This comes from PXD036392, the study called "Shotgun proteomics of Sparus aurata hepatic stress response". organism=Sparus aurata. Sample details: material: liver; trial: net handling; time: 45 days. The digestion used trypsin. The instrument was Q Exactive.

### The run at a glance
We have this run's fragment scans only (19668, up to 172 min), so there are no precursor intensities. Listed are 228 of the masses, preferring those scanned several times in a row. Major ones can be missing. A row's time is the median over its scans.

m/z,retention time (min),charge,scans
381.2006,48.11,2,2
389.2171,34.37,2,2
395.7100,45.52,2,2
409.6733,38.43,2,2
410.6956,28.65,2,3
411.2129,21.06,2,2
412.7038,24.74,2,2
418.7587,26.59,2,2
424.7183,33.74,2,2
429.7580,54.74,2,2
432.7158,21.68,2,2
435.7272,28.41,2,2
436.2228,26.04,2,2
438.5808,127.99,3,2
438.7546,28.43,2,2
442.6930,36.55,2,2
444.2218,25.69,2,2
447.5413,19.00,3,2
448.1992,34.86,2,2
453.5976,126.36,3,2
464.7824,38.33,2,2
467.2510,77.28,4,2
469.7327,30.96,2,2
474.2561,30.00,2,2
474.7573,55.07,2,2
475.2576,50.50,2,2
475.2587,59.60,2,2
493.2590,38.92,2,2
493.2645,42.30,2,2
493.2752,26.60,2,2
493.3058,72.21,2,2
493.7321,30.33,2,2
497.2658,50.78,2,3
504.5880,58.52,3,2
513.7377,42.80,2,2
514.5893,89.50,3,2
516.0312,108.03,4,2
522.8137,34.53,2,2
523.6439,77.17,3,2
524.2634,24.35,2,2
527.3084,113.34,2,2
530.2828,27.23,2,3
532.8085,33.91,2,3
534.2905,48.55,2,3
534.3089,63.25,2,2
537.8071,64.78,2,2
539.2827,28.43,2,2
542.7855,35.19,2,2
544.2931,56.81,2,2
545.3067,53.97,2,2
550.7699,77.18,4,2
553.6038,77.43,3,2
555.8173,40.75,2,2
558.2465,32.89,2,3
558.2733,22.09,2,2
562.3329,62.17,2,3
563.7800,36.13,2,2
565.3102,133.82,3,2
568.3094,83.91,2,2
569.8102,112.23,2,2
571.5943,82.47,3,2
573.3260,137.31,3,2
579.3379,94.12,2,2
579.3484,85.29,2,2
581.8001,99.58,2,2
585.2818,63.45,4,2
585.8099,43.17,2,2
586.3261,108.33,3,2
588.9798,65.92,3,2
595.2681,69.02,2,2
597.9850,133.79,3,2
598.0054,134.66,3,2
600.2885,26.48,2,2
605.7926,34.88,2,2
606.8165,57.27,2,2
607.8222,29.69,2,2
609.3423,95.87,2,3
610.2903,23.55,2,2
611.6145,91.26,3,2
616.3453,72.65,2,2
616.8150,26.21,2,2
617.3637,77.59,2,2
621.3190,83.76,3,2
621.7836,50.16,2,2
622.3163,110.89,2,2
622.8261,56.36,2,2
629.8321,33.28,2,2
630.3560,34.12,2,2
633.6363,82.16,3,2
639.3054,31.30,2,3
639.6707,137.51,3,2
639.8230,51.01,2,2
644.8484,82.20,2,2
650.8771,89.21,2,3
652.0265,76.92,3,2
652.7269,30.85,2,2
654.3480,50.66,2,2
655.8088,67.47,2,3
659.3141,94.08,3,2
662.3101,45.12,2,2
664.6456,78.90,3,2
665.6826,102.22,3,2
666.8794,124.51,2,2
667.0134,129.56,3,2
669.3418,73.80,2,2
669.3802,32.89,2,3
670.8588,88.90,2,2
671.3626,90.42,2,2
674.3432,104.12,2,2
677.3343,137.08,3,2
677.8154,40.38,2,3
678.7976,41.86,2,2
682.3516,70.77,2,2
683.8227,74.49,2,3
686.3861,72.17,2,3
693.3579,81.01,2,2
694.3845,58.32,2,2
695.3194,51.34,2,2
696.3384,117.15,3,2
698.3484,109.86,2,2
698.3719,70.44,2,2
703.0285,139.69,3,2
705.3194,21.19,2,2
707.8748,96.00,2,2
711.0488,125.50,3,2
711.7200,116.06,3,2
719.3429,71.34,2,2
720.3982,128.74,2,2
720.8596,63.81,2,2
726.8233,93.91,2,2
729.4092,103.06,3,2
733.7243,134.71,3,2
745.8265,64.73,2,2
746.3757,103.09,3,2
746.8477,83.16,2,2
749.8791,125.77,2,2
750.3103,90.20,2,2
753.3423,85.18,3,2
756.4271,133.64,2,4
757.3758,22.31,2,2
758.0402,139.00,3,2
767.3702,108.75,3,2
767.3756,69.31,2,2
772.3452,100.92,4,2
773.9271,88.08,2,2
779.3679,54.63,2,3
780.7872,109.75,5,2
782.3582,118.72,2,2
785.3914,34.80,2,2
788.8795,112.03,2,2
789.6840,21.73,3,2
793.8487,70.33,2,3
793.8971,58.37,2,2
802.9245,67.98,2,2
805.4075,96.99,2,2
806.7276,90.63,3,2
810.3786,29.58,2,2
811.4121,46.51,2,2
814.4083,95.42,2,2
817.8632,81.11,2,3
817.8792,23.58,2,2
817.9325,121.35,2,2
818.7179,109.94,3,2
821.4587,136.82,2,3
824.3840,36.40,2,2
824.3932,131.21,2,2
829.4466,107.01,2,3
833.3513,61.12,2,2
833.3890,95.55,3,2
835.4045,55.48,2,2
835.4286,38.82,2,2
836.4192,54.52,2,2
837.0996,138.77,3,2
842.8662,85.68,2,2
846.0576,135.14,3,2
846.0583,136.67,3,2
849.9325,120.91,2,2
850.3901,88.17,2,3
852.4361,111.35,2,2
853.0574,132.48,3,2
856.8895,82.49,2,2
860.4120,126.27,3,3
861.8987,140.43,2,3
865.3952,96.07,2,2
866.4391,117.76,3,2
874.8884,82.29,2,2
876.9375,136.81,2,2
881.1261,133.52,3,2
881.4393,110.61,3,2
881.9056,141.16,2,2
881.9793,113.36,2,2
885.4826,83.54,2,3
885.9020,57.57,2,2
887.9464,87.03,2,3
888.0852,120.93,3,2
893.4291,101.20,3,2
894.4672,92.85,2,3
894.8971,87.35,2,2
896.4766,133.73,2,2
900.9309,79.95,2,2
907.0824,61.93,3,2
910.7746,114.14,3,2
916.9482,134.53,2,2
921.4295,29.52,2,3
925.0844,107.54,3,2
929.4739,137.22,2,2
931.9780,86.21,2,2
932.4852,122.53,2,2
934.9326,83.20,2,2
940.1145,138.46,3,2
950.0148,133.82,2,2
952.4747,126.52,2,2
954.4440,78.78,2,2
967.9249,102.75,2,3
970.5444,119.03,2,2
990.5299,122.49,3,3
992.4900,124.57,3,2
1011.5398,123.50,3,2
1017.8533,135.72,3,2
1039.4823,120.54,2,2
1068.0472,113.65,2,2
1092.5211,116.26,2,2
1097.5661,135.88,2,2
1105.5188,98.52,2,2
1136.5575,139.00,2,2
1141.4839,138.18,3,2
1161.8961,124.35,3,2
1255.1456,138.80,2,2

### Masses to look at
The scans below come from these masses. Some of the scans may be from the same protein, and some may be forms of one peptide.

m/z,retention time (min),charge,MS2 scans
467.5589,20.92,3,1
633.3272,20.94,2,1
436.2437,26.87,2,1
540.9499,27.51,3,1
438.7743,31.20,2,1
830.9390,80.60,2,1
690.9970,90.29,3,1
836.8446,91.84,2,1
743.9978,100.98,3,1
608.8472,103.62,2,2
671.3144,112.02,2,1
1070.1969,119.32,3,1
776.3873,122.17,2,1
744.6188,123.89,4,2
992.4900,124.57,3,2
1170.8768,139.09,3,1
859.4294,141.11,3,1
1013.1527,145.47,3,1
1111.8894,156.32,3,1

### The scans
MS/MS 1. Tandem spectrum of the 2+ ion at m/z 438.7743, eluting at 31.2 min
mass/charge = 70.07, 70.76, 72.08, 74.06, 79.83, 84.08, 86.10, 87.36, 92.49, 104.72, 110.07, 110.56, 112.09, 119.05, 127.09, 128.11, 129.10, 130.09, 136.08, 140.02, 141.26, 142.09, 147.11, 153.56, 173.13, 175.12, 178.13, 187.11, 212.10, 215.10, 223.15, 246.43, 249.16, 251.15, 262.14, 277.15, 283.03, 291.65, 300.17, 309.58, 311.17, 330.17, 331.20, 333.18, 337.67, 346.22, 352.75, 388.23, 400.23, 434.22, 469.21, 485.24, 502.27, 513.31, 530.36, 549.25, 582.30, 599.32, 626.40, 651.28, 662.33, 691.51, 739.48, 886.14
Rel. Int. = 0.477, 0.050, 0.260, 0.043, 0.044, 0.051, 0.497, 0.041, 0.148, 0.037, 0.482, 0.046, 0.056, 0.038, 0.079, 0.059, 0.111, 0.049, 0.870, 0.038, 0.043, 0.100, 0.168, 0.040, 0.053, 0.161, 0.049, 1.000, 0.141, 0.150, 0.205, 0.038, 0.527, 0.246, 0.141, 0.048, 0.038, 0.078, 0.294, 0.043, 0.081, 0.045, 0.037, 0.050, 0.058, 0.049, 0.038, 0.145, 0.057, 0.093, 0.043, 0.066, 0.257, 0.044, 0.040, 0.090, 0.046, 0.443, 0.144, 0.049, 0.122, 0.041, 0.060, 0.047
Best hit: HLLLPQR, 0.99
Identified fragments: Imm-L/I (86.10), Imm-H (110.07), Imm-P (70.07), b2 (251.15), a2 (223.15), y1 (175.12), y5 (626.40), y6 (739.48), y3 (400.23), Imm-R-NH3 (112.09), b3-H2O (346.22), y4 (513.31)

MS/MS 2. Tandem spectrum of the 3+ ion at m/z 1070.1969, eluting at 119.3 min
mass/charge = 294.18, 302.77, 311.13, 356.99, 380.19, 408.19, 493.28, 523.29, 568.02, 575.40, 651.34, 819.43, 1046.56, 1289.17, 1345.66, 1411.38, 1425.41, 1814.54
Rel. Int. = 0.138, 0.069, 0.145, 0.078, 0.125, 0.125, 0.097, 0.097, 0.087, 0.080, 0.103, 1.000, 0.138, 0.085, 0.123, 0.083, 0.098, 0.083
Best hit: [-17.0265]-QAGAPLTVETTHHYLSLC[+57.0215]AENIPAGATQFK, 0.60
Identified fragments: y8 (819.43), b4 (311.13), y10 (1046.56), y2 (294.18), a5 (380.19), b5 (408.19), y6 (651.34), y4 (523.29)

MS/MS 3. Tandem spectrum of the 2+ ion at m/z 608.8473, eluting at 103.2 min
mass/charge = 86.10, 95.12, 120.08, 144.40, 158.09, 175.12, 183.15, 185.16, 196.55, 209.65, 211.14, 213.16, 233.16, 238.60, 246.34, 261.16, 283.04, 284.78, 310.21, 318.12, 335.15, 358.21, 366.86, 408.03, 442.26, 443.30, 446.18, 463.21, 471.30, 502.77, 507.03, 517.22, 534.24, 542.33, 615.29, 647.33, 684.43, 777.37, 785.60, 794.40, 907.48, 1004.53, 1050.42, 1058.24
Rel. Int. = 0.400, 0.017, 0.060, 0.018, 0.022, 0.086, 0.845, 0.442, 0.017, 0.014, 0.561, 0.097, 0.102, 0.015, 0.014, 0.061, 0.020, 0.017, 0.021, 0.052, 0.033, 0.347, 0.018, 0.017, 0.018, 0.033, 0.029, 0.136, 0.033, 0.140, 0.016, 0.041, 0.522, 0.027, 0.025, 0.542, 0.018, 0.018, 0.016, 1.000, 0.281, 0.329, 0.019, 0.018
Best hit: VIPLFIAQC[+57.0215]R, 0.99
Identified fragments: y6 (794.40), int(IP-CO) (183.15), int(IP) (211.14), y5 (647.33), y4 (534.24), a2 (185.16), Imm-L/I (86.10), int(PLF) (358.21), y8 (1004.53), y7 (907.48), y8 2+ (502.77), y3 (463.21), int(LF-CO) (233.16), b2 (213.16), y1 (175.12), int(LF) (261.16), Imm-F (120.08), y2-NH3 (318.12), y4-NH3 (517.22), int(IPLF) (471.30), y2 (335.15), y3-NH3 (446.18), int(PLFIA) (542.33), y1-NH3 (158.09), b3 (310.21), y6-NH3 (777.37)

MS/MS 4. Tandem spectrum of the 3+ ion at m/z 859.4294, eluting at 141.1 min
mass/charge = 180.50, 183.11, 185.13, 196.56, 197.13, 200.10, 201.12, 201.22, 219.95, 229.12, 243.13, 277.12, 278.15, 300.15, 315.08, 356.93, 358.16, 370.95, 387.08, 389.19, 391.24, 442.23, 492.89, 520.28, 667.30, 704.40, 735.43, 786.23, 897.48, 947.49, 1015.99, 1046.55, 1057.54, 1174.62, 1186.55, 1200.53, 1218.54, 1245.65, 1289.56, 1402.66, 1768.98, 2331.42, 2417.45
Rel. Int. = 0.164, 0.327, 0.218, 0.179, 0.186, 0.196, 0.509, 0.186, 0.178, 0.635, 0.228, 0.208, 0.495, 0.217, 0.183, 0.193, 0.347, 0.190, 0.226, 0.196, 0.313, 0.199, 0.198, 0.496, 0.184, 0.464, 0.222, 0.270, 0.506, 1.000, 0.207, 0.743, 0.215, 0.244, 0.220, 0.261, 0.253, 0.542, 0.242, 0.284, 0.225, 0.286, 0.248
Best hit: LDEFITHNM[+15.9949]TLAQVNEAIELMK, 0.99
Identified fragments: y8 (947.49), y9 (1046.55), b2 (229.12), y11 (1245.65), a2 (201.12), y4 (520.28), y2 (278.15), y6 (704.40), b3 (358.16), y3 (391.24), b12 (1402.66), b10-H2O (1200.53), b10 (1218.54), y10 (1174.62), int(IE) (243.13), int(LA) (185.13), int(EF) (277.12), int(AQ) (200.10)

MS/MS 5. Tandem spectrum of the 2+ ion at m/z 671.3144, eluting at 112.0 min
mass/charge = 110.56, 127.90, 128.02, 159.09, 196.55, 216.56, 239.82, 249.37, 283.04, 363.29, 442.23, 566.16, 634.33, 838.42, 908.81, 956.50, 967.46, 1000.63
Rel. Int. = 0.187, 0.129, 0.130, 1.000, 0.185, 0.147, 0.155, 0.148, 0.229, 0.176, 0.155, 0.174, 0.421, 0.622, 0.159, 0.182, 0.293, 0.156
Best hit: TSWEGFWTATR, 0.90
Identified fragments: Imm-W (159.09), y7 (838.42), y5 (634.33), y8 (967.46)

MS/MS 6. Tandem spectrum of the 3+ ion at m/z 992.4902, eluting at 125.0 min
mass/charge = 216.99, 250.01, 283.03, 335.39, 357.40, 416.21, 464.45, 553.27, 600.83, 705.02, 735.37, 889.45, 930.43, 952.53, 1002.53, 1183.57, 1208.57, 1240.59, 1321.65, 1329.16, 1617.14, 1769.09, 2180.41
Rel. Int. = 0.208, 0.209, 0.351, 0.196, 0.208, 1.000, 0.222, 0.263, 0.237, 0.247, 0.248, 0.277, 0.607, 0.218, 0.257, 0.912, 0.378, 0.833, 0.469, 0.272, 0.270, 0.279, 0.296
Best hit: DGFPAVLGHEGAGIVESVGPGVTEFHPGDK, 0.90
Identified fragments: y4 (416.21), y11 (1183.57), y12 (1240.59), y8 (930.43), b14 (1321.65), b13 (1208.57), b27 2+ (1329.16), y5 (553.27)

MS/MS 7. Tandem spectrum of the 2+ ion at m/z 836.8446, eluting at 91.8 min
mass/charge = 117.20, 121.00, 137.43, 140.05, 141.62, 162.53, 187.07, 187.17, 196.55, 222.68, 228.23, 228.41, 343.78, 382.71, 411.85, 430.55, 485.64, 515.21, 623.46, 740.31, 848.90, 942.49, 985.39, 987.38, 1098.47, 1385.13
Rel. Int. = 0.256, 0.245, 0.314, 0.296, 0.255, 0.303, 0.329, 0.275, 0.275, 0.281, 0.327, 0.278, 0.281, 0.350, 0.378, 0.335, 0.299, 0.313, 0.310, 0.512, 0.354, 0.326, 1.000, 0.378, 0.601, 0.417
Best hit: DADC[+57.0215]LLMNYGDEEK, 0.90
Identified fragments: y8 (985.39), y9 (1098.47), y6 (740.31), b2 (187.07)

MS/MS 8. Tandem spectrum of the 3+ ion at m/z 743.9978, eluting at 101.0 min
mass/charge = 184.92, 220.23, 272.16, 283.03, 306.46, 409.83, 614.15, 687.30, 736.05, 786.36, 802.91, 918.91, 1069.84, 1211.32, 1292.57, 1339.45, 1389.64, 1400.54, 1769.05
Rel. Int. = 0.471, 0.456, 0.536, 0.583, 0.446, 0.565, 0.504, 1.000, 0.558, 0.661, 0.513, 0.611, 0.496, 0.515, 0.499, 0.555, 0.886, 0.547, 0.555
Best hit: FGLTDFC[+57.0215]PNSGTFVSC[+57.0215]HQR, 0.60
Identified fragments: y5 (687.30), y12 (1389.64), y6 (786.36), int(GLT) (272.16), y11 (1292.57)

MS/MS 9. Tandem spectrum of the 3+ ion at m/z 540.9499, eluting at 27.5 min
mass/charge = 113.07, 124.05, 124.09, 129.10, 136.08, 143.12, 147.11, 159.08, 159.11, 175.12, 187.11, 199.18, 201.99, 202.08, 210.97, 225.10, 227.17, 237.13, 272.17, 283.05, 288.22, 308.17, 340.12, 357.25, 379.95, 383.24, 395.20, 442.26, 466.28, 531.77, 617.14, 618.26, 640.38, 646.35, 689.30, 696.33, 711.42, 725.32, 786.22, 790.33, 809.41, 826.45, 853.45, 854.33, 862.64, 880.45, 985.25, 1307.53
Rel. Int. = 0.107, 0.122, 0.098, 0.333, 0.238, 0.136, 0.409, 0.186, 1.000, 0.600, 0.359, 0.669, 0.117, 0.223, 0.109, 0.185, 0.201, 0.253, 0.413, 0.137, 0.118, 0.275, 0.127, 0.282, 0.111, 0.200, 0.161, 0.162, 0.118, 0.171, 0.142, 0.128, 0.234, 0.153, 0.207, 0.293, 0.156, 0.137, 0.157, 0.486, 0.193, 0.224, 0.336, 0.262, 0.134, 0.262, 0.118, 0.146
Best hit: SVAVHSDVDASAVHVK, 0.90
Identified fragments: a2 (159.11), y1 (147.11), b2 (187.11), y1-H2O (129.10), b7 (696.33), int(AVH) (308.17), y6 (640.38), y8 (826.45), y3 (383.24), y8-NH3 (809.41), int(AVHS) (395.20), y7 (711.42), int(HSD) (340.12)

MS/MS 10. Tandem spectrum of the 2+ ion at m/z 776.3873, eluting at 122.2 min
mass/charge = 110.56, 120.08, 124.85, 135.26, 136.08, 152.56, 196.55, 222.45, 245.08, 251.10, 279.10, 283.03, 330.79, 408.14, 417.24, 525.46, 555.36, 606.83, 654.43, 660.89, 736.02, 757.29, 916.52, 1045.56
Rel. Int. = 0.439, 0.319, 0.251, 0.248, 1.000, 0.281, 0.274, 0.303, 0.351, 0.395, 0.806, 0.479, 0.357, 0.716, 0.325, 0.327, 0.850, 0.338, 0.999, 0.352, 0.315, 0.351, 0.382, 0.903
Best hit: YDEVEFDVPIGIR, 0.99
Identified fragments: Imm-Y (136.08), y6 (654.43), y9 (1045.56), y5 (555.36), b2 (279.10), b3 (408.14), a2 (251.10), y8 (916.52), int(DE) (245.08), Imm-F (120.08)

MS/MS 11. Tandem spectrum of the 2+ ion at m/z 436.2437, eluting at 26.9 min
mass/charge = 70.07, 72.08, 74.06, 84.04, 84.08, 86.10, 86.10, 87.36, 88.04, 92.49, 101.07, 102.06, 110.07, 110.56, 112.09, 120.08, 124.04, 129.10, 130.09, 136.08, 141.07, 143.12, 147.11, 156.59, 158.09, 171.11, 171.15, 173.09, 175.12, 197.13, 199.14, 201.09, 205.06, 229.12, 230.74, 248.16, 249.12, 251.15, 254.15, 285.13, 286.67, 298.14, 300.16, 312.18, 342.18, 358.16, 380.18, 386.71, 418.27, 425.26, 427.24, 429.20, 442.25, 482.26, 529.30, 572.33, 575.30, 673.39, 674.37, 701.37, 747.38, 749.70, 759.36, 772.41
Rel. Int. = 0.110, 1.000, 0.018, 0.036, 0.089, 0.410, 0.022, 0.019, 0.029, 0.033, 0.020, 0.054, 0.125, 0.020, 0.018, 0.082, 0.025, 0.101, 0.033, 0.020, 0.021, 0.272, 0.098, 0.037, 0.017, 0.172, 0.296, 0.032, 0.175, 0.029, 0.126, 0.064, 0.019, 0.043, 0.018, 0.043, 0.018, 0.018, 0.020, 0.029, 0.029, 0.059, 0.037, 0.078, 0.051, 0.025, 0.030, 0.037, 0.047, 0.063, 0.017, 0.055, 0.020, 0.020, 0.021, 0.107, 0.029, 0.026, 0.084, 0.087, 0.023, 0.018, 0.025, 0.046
Best hit: VAEFIHR, 0.99
Identified fragments: Imm-V (72.08), Imm-L/I (86.10), a2 (143.12), y1 (175.12), b2 (171.11), Imm-H (110.07), y4 (572.33), y5 (701.37), Imm-F (120.08), y2 (312.18), int(AE) (201.09), y3 (425.26), Imm-E (102.06), y5-H2O 2+ (342.18), y6 (772.41), b3 (300.16), y6 2+ (386.71), Imm-E-H2O (84.04), int(AE-CO) (173.09), y4 2+ (286.67), int(IH) (251.15), Imm-R-NH3 (112.09), precursor-H2O 2+ (427.24), y1-NH3 (158.09)

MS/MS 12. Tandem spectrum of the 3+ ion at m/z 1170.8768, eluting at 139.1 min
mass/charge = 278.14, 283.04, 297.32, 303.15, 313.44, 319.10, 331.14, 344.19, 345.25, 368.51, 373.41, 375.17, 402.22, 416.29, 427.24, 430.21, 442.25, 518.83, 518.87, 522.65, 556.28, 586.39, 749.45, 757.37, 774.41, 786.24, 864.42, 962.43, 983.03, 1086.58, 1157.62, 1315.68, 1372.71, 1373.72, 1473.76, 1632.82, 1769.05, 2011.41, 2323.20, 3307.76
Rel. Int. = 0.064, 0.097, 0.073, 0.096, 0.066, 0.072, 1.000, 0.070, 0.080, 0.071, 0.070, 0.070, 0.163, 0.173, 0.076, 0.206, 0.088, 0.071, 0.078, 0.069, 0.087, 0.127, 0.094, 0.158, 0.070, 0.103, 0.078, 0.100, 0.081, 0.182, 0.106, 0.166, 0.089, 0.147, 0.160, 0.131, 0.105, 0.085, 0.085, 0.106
Best hit: C[+57.0215]GLVPVMVEQYDEAQC[+57.0215]GTTGGTASSYYAVAVVK, 0.90
Identified fragments: b3 (331.14), b4 (430.21), y10 (1086.58), y4 (416.29), y13 (1315.68), a4 (402.22), y15 (1473.76), b7 (757.37), y14 M+1 (1373.72), y6 (586.39), y11 (1157.62), a3 (303.15), y7 (749.45), y14 (1372.71), int(PVMVE) (556.28), y3 (345.25), int(VPVM) (427.24)

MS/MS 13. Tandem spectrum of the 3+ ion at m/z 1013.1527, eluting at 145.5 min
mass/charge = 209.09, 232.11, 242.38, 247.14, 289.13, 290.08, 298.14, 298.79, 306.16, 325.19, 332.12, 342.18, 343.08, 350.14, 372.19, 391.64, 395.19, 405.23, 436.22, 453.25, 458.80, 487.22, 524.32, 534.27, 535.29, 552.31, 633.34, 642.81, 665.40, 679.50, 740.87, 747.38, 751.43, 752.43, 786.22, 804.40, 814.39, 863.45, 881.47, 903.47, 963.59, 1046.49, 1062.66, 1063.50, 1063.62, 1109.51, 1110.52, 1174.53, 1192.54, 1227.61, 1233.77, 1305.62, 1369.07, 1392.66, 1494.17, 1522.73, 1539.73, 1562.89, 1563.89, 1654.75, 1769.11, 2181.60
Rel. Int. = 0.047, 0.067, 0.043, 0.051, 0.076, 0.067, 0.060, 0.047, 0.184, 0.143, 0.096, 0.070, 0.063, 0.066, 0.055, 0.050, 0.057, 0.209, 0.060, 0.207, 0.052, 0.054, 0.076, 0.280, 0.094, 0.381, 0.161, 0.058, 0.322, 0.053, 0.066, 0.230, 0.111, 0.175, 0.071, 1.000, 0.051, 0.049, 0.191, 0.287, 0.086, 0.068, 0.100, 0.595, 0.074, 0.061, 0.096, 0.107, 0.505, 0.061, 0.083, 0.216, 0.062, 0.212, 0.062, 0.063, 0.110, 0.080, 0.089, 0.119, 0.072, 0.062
Best hit: PINQVLSEMTGGGVDFSLEC[+57.0215]VGNVEVMR, 0.99
Identified fragments: y7 (804.40), y9 (1063.50), y10 (1192.54), b5 (552.31), b6 (665.40), y8 (903.47), y4 (534.27), y6 (747.38), y11 (1305.62), y12 (1392.66), y3 (405.23), b4 (453.25), b8 (881.47), y2 (306.16), b7 (752.43), y5 (633.34), b3 (325.19), y14 (1654.75), y13 (1539.73), y10-H2O (1174.53), int(DFS-H2O) (332.12), b5-NH3 (535.29), a5 (524.32), y2-NH3 (289.13), int(NQV) (342.18), y9-NH3 (1046.49), int(EC[+57.0215]) (290.08), int(DFS) (350.14), b12 (1227.61), b4-NH3 (436.22)

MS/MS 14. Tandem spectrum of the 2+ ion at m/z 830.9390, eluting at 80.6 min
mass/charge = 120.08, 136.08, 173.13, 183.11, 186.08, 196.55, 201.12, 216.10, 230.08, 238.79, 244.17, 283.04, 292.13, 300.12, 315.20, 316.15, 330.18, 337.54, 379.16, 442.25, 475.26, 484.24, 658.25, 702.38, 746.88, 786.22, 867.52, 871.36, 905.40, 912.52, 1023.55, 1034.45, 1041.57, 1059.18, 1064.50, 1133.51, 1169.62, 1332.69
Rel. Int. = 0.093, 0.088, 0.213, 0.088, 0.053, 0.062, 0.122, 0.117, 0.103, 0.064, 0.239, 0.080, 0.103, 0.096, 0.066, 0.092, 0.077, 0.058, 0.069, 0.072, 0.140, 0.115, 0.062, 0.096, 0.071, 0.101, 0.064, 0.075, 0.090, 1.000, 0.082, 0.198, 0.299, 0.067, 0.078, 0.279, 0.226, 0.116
Best hit: LSQYQEPLNLSNVR, 0.99
Identified fragments: y8 (912.52), y9 (1041.57), y10 (1169.62), a2 (173.13), y4 (475.26), b2 (201.12), int(SQ) (216.10), y11 (1332.69), int(QY) (292.13), y6 (702.38), Imm-Y (136.08), b2-H2O (183.11), y9-H2O (1023.55), int(SQY) (379.16)
Likely interfering peptide: SLDNVVEDNMSVDPK, charge 2, m/z 831.39; its peaks: y2 (244.17), b3 (316.15), y8 (905.40), y9 (1034.45), y10 (1133.51)

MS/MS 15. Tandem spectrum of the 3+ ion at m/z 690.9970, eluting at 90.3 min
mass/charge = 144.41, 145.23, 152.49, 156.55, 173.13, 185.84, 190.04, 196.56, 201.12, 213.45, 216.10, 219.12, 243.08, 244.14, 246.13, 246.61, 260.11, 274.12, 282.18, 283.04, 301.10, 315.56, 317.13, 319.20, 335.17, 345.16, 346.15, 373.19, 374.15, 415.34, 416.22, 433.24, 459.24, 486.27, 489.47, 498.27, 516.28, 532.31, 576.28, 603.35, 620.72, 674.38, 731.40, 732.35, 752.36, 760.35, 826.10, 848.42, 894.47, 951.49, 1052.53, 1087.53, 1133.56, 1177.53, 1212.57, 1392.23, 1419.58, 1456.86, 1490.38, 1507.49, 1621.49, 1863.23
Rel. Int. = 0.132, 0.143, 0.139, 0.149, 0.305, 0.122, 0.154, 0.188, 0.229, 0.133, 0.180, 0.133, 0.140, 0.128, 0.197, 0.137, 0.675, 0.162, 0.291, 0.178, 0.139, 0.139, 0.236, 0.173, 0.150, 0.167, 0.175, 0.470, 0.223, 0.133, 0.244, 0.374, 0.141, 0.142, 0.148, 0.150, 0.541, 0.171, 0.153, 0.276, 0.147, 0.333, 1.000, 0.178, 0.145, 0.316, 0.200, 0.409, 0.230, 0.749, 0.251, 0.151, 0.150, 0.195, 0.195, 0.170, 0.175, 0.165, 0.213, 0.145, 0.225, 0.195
Best hit: VC[+57.0215]LLGC[+57.0215]GVC[+57.0215]TGYGAAVNTAK, 0.99
Identified fragments: y8 (731.40), y10 (951.49), b2 (260.11), b3 (373.19), y4 (433.24), y7 (674.38), b7 (760.35), y6 (603.35), y11 (1052.53), y4-NH3 (416.22), int(C[+57.0215]GV) (317.13), y9 (894.47), y2-NH3 (201.12), int(GC[+57.0215]GV) (374.15), int(C[+57.0215]L-CO) (246.13), y12 (1212.57), int(NT) (216.10), a7 (732.35), y3 (319.20), y5 (532.31), int(C[+57.0215]L) (274.12), b4 (486.27)

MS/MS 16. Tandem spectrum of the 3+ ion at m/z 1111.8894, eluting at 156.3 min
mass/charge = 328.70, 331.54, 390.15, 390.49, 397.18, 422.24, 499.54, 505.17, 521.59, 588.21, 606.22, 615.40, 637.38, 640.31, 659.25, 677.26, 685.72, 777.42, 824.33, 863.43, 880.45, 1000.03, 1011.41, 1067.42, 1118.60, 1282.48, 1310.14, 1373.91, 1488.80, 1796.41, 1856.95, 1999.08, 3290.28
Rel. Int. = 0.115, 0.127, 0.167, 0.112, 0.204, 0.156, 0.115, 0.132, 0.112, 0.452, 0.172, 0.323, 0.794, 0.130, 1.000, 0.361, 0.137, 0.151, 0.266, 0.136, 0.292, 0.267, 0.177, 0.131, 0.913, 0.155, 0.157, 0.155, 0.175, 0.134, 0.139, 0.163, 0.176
Best hit: C[+39.9949]FVDTAFWGGVIPGNQLELQPMIQAGVAGFK, 0.40
Identified fragments: b6-H2O (659.25), y11 (1118.60), b5-H2O (588.21), b6 (677.26), b7 (824.33), int(PGNQ) (397.18), y14 (1488.80), b5 (606.22), b3 (390.15), y4 (422.24), y8 (777.42), b4 (505.17), b9 (1067.42)

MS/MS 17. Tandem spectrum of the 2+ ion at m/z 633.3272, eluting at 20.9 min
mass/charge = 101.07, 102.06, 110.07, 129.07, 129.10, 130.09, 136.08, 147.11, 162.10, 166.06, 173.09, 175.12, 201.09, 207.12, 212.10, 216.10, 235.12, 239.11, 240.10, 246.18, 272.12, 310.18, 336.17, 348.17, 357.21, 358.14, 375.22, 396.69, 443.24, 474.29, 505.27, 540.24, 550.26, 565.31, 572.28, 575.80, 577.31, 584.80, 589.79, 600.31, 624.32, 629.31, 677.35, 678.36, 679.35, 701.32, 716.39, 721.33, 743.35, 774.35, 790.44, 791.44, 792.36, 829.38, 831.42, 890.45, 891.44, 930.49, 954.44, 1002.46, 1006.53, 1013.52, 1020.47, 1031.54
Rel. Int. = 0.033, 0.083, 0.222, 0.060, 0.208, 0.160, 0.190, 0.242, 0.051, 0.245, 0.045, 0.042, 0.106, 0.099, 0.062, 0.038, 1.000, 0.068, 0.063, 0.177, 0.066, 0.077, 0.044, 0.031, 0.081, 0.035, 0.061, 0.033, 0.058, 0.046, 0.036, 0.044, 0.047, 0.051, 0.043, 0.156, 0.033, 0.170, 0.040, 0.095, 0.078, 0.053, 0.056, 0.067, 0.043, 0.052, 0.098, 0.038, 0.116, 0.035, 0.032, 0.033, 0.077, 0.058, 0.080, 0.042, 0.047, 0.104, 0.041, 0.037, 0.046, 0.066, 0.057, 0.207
Best hit: PHTVDGNAVEVK, 0.99
Identified fragments: b2 (235.12), y1 (147.11), Imm-H (110.07), y1-H2O (129.10), y10 (1031.54), y2 (246.18), y11 2+ (584.80), y1-NH3 (130.09), y11-H2O 2+ (575.80), y9 (930.49), a2 (207.12), y7 (716.39), Imm-E (102.06), y3-H2O (357.21), y8 (831.42), precursor-H2O 2+ (624.32), b8 (792.36), int(HT) (239.11), y10-H2O (1013.52), int(VDG) (272.12), y3 (375.22), b10 (1020.47), b5 (550.26), y4 (474.29), b3 (336.17), b7 (721.33), b10-H2O (1002.46), int(DGNA) (358.14), b8-H2O (774.35), b8 2+ (396.69)

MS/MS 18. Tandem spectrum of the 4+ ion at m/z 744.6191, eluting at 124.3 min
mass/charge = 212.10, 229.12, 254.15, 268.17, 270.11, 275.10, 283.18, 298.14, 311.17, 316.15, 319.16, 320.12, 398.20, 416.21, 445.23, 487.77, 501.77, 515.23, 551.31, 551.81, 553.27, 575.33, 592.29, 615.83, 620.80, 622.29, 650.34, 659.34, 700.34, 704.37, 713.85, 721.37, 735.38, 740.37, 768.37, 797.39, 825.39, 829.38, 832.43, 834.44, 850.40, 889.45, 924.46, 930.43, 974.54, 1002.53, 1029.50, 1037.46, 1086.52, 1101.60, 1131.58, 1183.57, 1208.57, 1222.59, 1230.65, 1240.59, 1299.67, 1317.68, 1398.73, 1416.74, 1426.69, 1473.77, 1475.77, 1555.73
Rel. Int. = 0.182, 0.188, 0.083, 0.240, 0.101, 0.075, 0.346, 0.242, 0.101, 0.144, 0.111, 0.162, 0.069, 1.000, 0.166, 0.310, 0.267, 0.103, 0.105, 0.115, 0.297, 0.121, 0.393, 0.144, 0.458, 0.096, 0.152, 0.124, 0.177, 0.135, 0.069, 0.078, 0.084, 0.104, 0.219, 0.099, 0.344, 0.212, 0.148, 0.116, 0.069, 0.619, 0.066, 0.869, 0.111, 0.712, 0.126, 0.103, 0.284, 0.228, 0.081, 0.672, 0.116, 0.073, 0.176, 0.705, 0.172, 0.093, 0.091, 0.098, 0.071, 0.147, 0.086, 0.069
The same neutral mass as scan 6, at another charge. The peaks in common include scan 6's b13, y4, y5, y8, y11 and y12.
Best hit: DGFPAVLGHEGAGIVESVGPGVTEFHPGDK, 0.99
Identified fragments: y4 (416.21), y8 (930.43), y12 (1240.59), y11 (1183.57), y12 2+ (620.80), y11 2+ (592.29), y5 (553.27), y10 (1086.52), int(VES-H2O) (298.14), int(PAV) (268.17), y7 (829.38), int(VE) (229.12), int(GPG) (212.10), y6 (700.34), b3 (320.12), int(VES) (316.15), y9 (1029.50), int(PAVLGH) (575.33), b13 (1208.57), y3 (319.16), int(TEFH) (515.23), int(PGD) (270.11), int(VGPG) (311.17), int(VGP) (254.15), y12-H2O (1222.59), y14 (1426.69), y14 2+ (713.85), y15 (1555.73), y4-H2O (398.20)

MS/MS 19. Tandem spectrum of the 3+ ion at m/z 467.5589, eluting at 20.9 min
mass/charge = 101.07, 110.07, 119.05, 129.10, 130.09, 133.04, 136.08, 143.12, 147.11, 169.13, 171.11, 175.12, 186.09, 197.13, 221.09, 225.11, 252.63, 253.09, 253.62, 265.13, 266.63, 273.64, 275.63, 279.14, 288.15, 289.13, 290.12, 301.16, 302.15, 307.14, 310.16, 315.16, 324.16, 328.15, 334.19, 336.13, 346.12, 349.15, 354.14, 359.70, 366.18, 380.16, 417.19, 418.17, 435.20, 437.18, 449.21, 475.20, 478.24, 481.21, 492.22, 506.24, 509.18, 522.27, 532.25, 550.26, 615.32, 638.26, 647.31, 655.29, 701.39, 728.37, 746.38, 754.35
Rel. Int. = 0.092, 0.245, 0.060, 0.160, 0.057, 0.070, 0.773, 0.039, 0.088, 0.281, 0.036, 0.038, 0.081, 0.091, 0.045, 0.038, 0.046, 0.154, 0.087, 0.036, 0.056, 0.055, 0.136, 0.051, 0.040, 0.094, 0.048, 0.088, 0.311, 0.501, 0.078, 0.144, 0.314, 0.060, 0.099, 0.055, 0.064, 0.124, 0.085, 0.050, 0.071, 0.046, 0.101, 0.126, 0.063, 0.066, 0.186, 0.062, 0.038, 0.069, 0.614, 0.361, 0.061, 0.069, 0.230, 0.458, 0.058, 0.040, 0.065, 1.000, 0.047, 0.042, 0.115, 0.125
Best hit: PVHDTPVYGQC[+57.0215]K, 0.99
Identified fragments: y5 (655.29), Imm-Y (136.08), y4 (492.22), y2 (307.14), b5 (550.26), b6 2+ (324.16), a2 (169.13), Imm-H (110.07), b5-H2O (532.25), b4 (449.21), y1-H2O (129.10), int(HD) (253.09), b6-H2O 2+ (315.16), b5 2+ (275.63), y3-NH3 (418.17), y6 (754.35), int(YGQ) (349.15), b7 (746.38), y3-H2O (417.19), b3 (334.19), y2-H2O (289.13), Imm-Q (101.07), b2 (197.13), y1 (147.11), int(HDT) (354.14), int(GQ) (186.09), Imm-C(cam) (133.04), a5 (522.27), b6 (647.31), int(GQC[+57.0215]) (346.12), y3 (435.20), y4-NH3 (475.20), int(YGQC[+57.0215]) (509.18), y5 2+ (328.15), y1-NH3 (130.09), b5-H2O 2+ (266.63), int(HDT-H2O) (336.13), y2-NH3 (290.12), int(YG) (221.09), b7-H2O (728.37), y5-NH3 (638.26), b4 2+ (225.11)

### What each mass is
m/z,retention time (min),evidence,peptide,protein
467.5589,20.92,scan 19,PVHDTPVYGQC[+57.0215]K,Fetuin B (A0A671VS13)
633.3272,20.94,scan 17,PHTVDGNAVEVK,HNRNPA0
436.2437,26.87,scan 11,VAEFIHR,SHMT1
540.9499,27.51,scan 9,SVAVHSDVDASAVHVK,PCCA
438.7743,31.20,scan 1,HLLLPQR,allantoinase (A0A671VRV0)
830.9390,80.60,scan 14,LSQYQEPLNLSNVR,PCCA
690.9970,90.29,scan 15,VC[+57.0215]LLGC[+57.0215]GVC[+57.0215]TGYGAAVNTAK,Alcohol dehydrogenase 1 (A0A671WN04)
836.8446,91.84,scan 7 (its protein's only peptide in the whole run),DADC[+57.0215]LLMNYGDEEK,C-type lectin domain-containing protein (A0A671TQJ0) (rests on one peptide)
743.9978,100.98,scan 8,FGLTDFC[+57.0215]PNSGTFVSC[+57.0215]HQR (uncertain),"CD81, if the peptide is right"
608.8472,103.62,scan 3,VIPLFIAQC[+57.0215]R,Alcohol dehydrogenase 1 (A0A671WN04)
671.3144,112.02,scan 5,TSWEGFWTATR,allantoinase (A0A671VRV0)
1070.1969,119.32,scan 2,[-17.0265]-QAGAPLTVETTHHYLSLC[+57.0215]AENIPAGATQFK (uncertain),"allantoinase (A0A671VRV0), if the peptide is right"
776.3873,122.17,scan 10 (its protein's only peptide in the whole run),YDEVEFDVPIGIR,NDUFS2 (rests on one peptide)
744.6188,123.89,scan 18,DGFPAVLGHEGAGIVESVGPGVTEFHPGDK,Alcohol dehydrogenase 1 (A0A671WN04)
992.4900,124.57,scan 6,DGFPAVLGHEGAGIVESVGPGVTEFHPGDK,Alcohol dehydrogenase 1 (A0A671WN04)
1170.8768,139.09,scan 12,C[+57.0215]GLVPVMVEQYDEAQC[+57.0215]GTTGGTASSYYAVAVVK,Serotransferrin (F2YLA1)
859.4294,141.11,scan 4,LDEFITHNM[+15.9949]TLAQVNEAIELMK,Alcohol dehydrogenase 1 (A0A671WN04)
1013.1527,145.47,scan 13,PINQVLSEMTGGGVDFSLEC[+57.0215]VGNVEVMR,Alcohol dehydrogenase 1 (A0A671WN04)
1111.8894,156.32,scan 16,C[+39.9949]FVDTAFWGGVIPGNQLELQPMIQAGVAGFK (only a guess),"allantoinase (A0A671VRV0), if the peptide is right"

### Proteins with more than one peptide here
- Scans 1 and 5: 2 peptides of allantoinase (zgc:103559, A0A671VRV0). These scans cover residues 86-96 and 459-465 of its 471 residues. Scans 2 and 16 may belong here too.
- Scans 3, 4, 6, 13, 15 and 18: 5 peptides of Alcohol dehydrogenase 1 (LOC115566466, A0A671WN04). These scans cover residues 61-100, 171-190, 251-278 and 343-364 of its 398 residues.
- Scans 9 and 14: 2 peptides of Propionyl-CoA carboxylase alpha chain, mitochondrial (PCCA, A0A671W3Z5). These scans cover residues 85-100 and 413-426 of its 715 residues.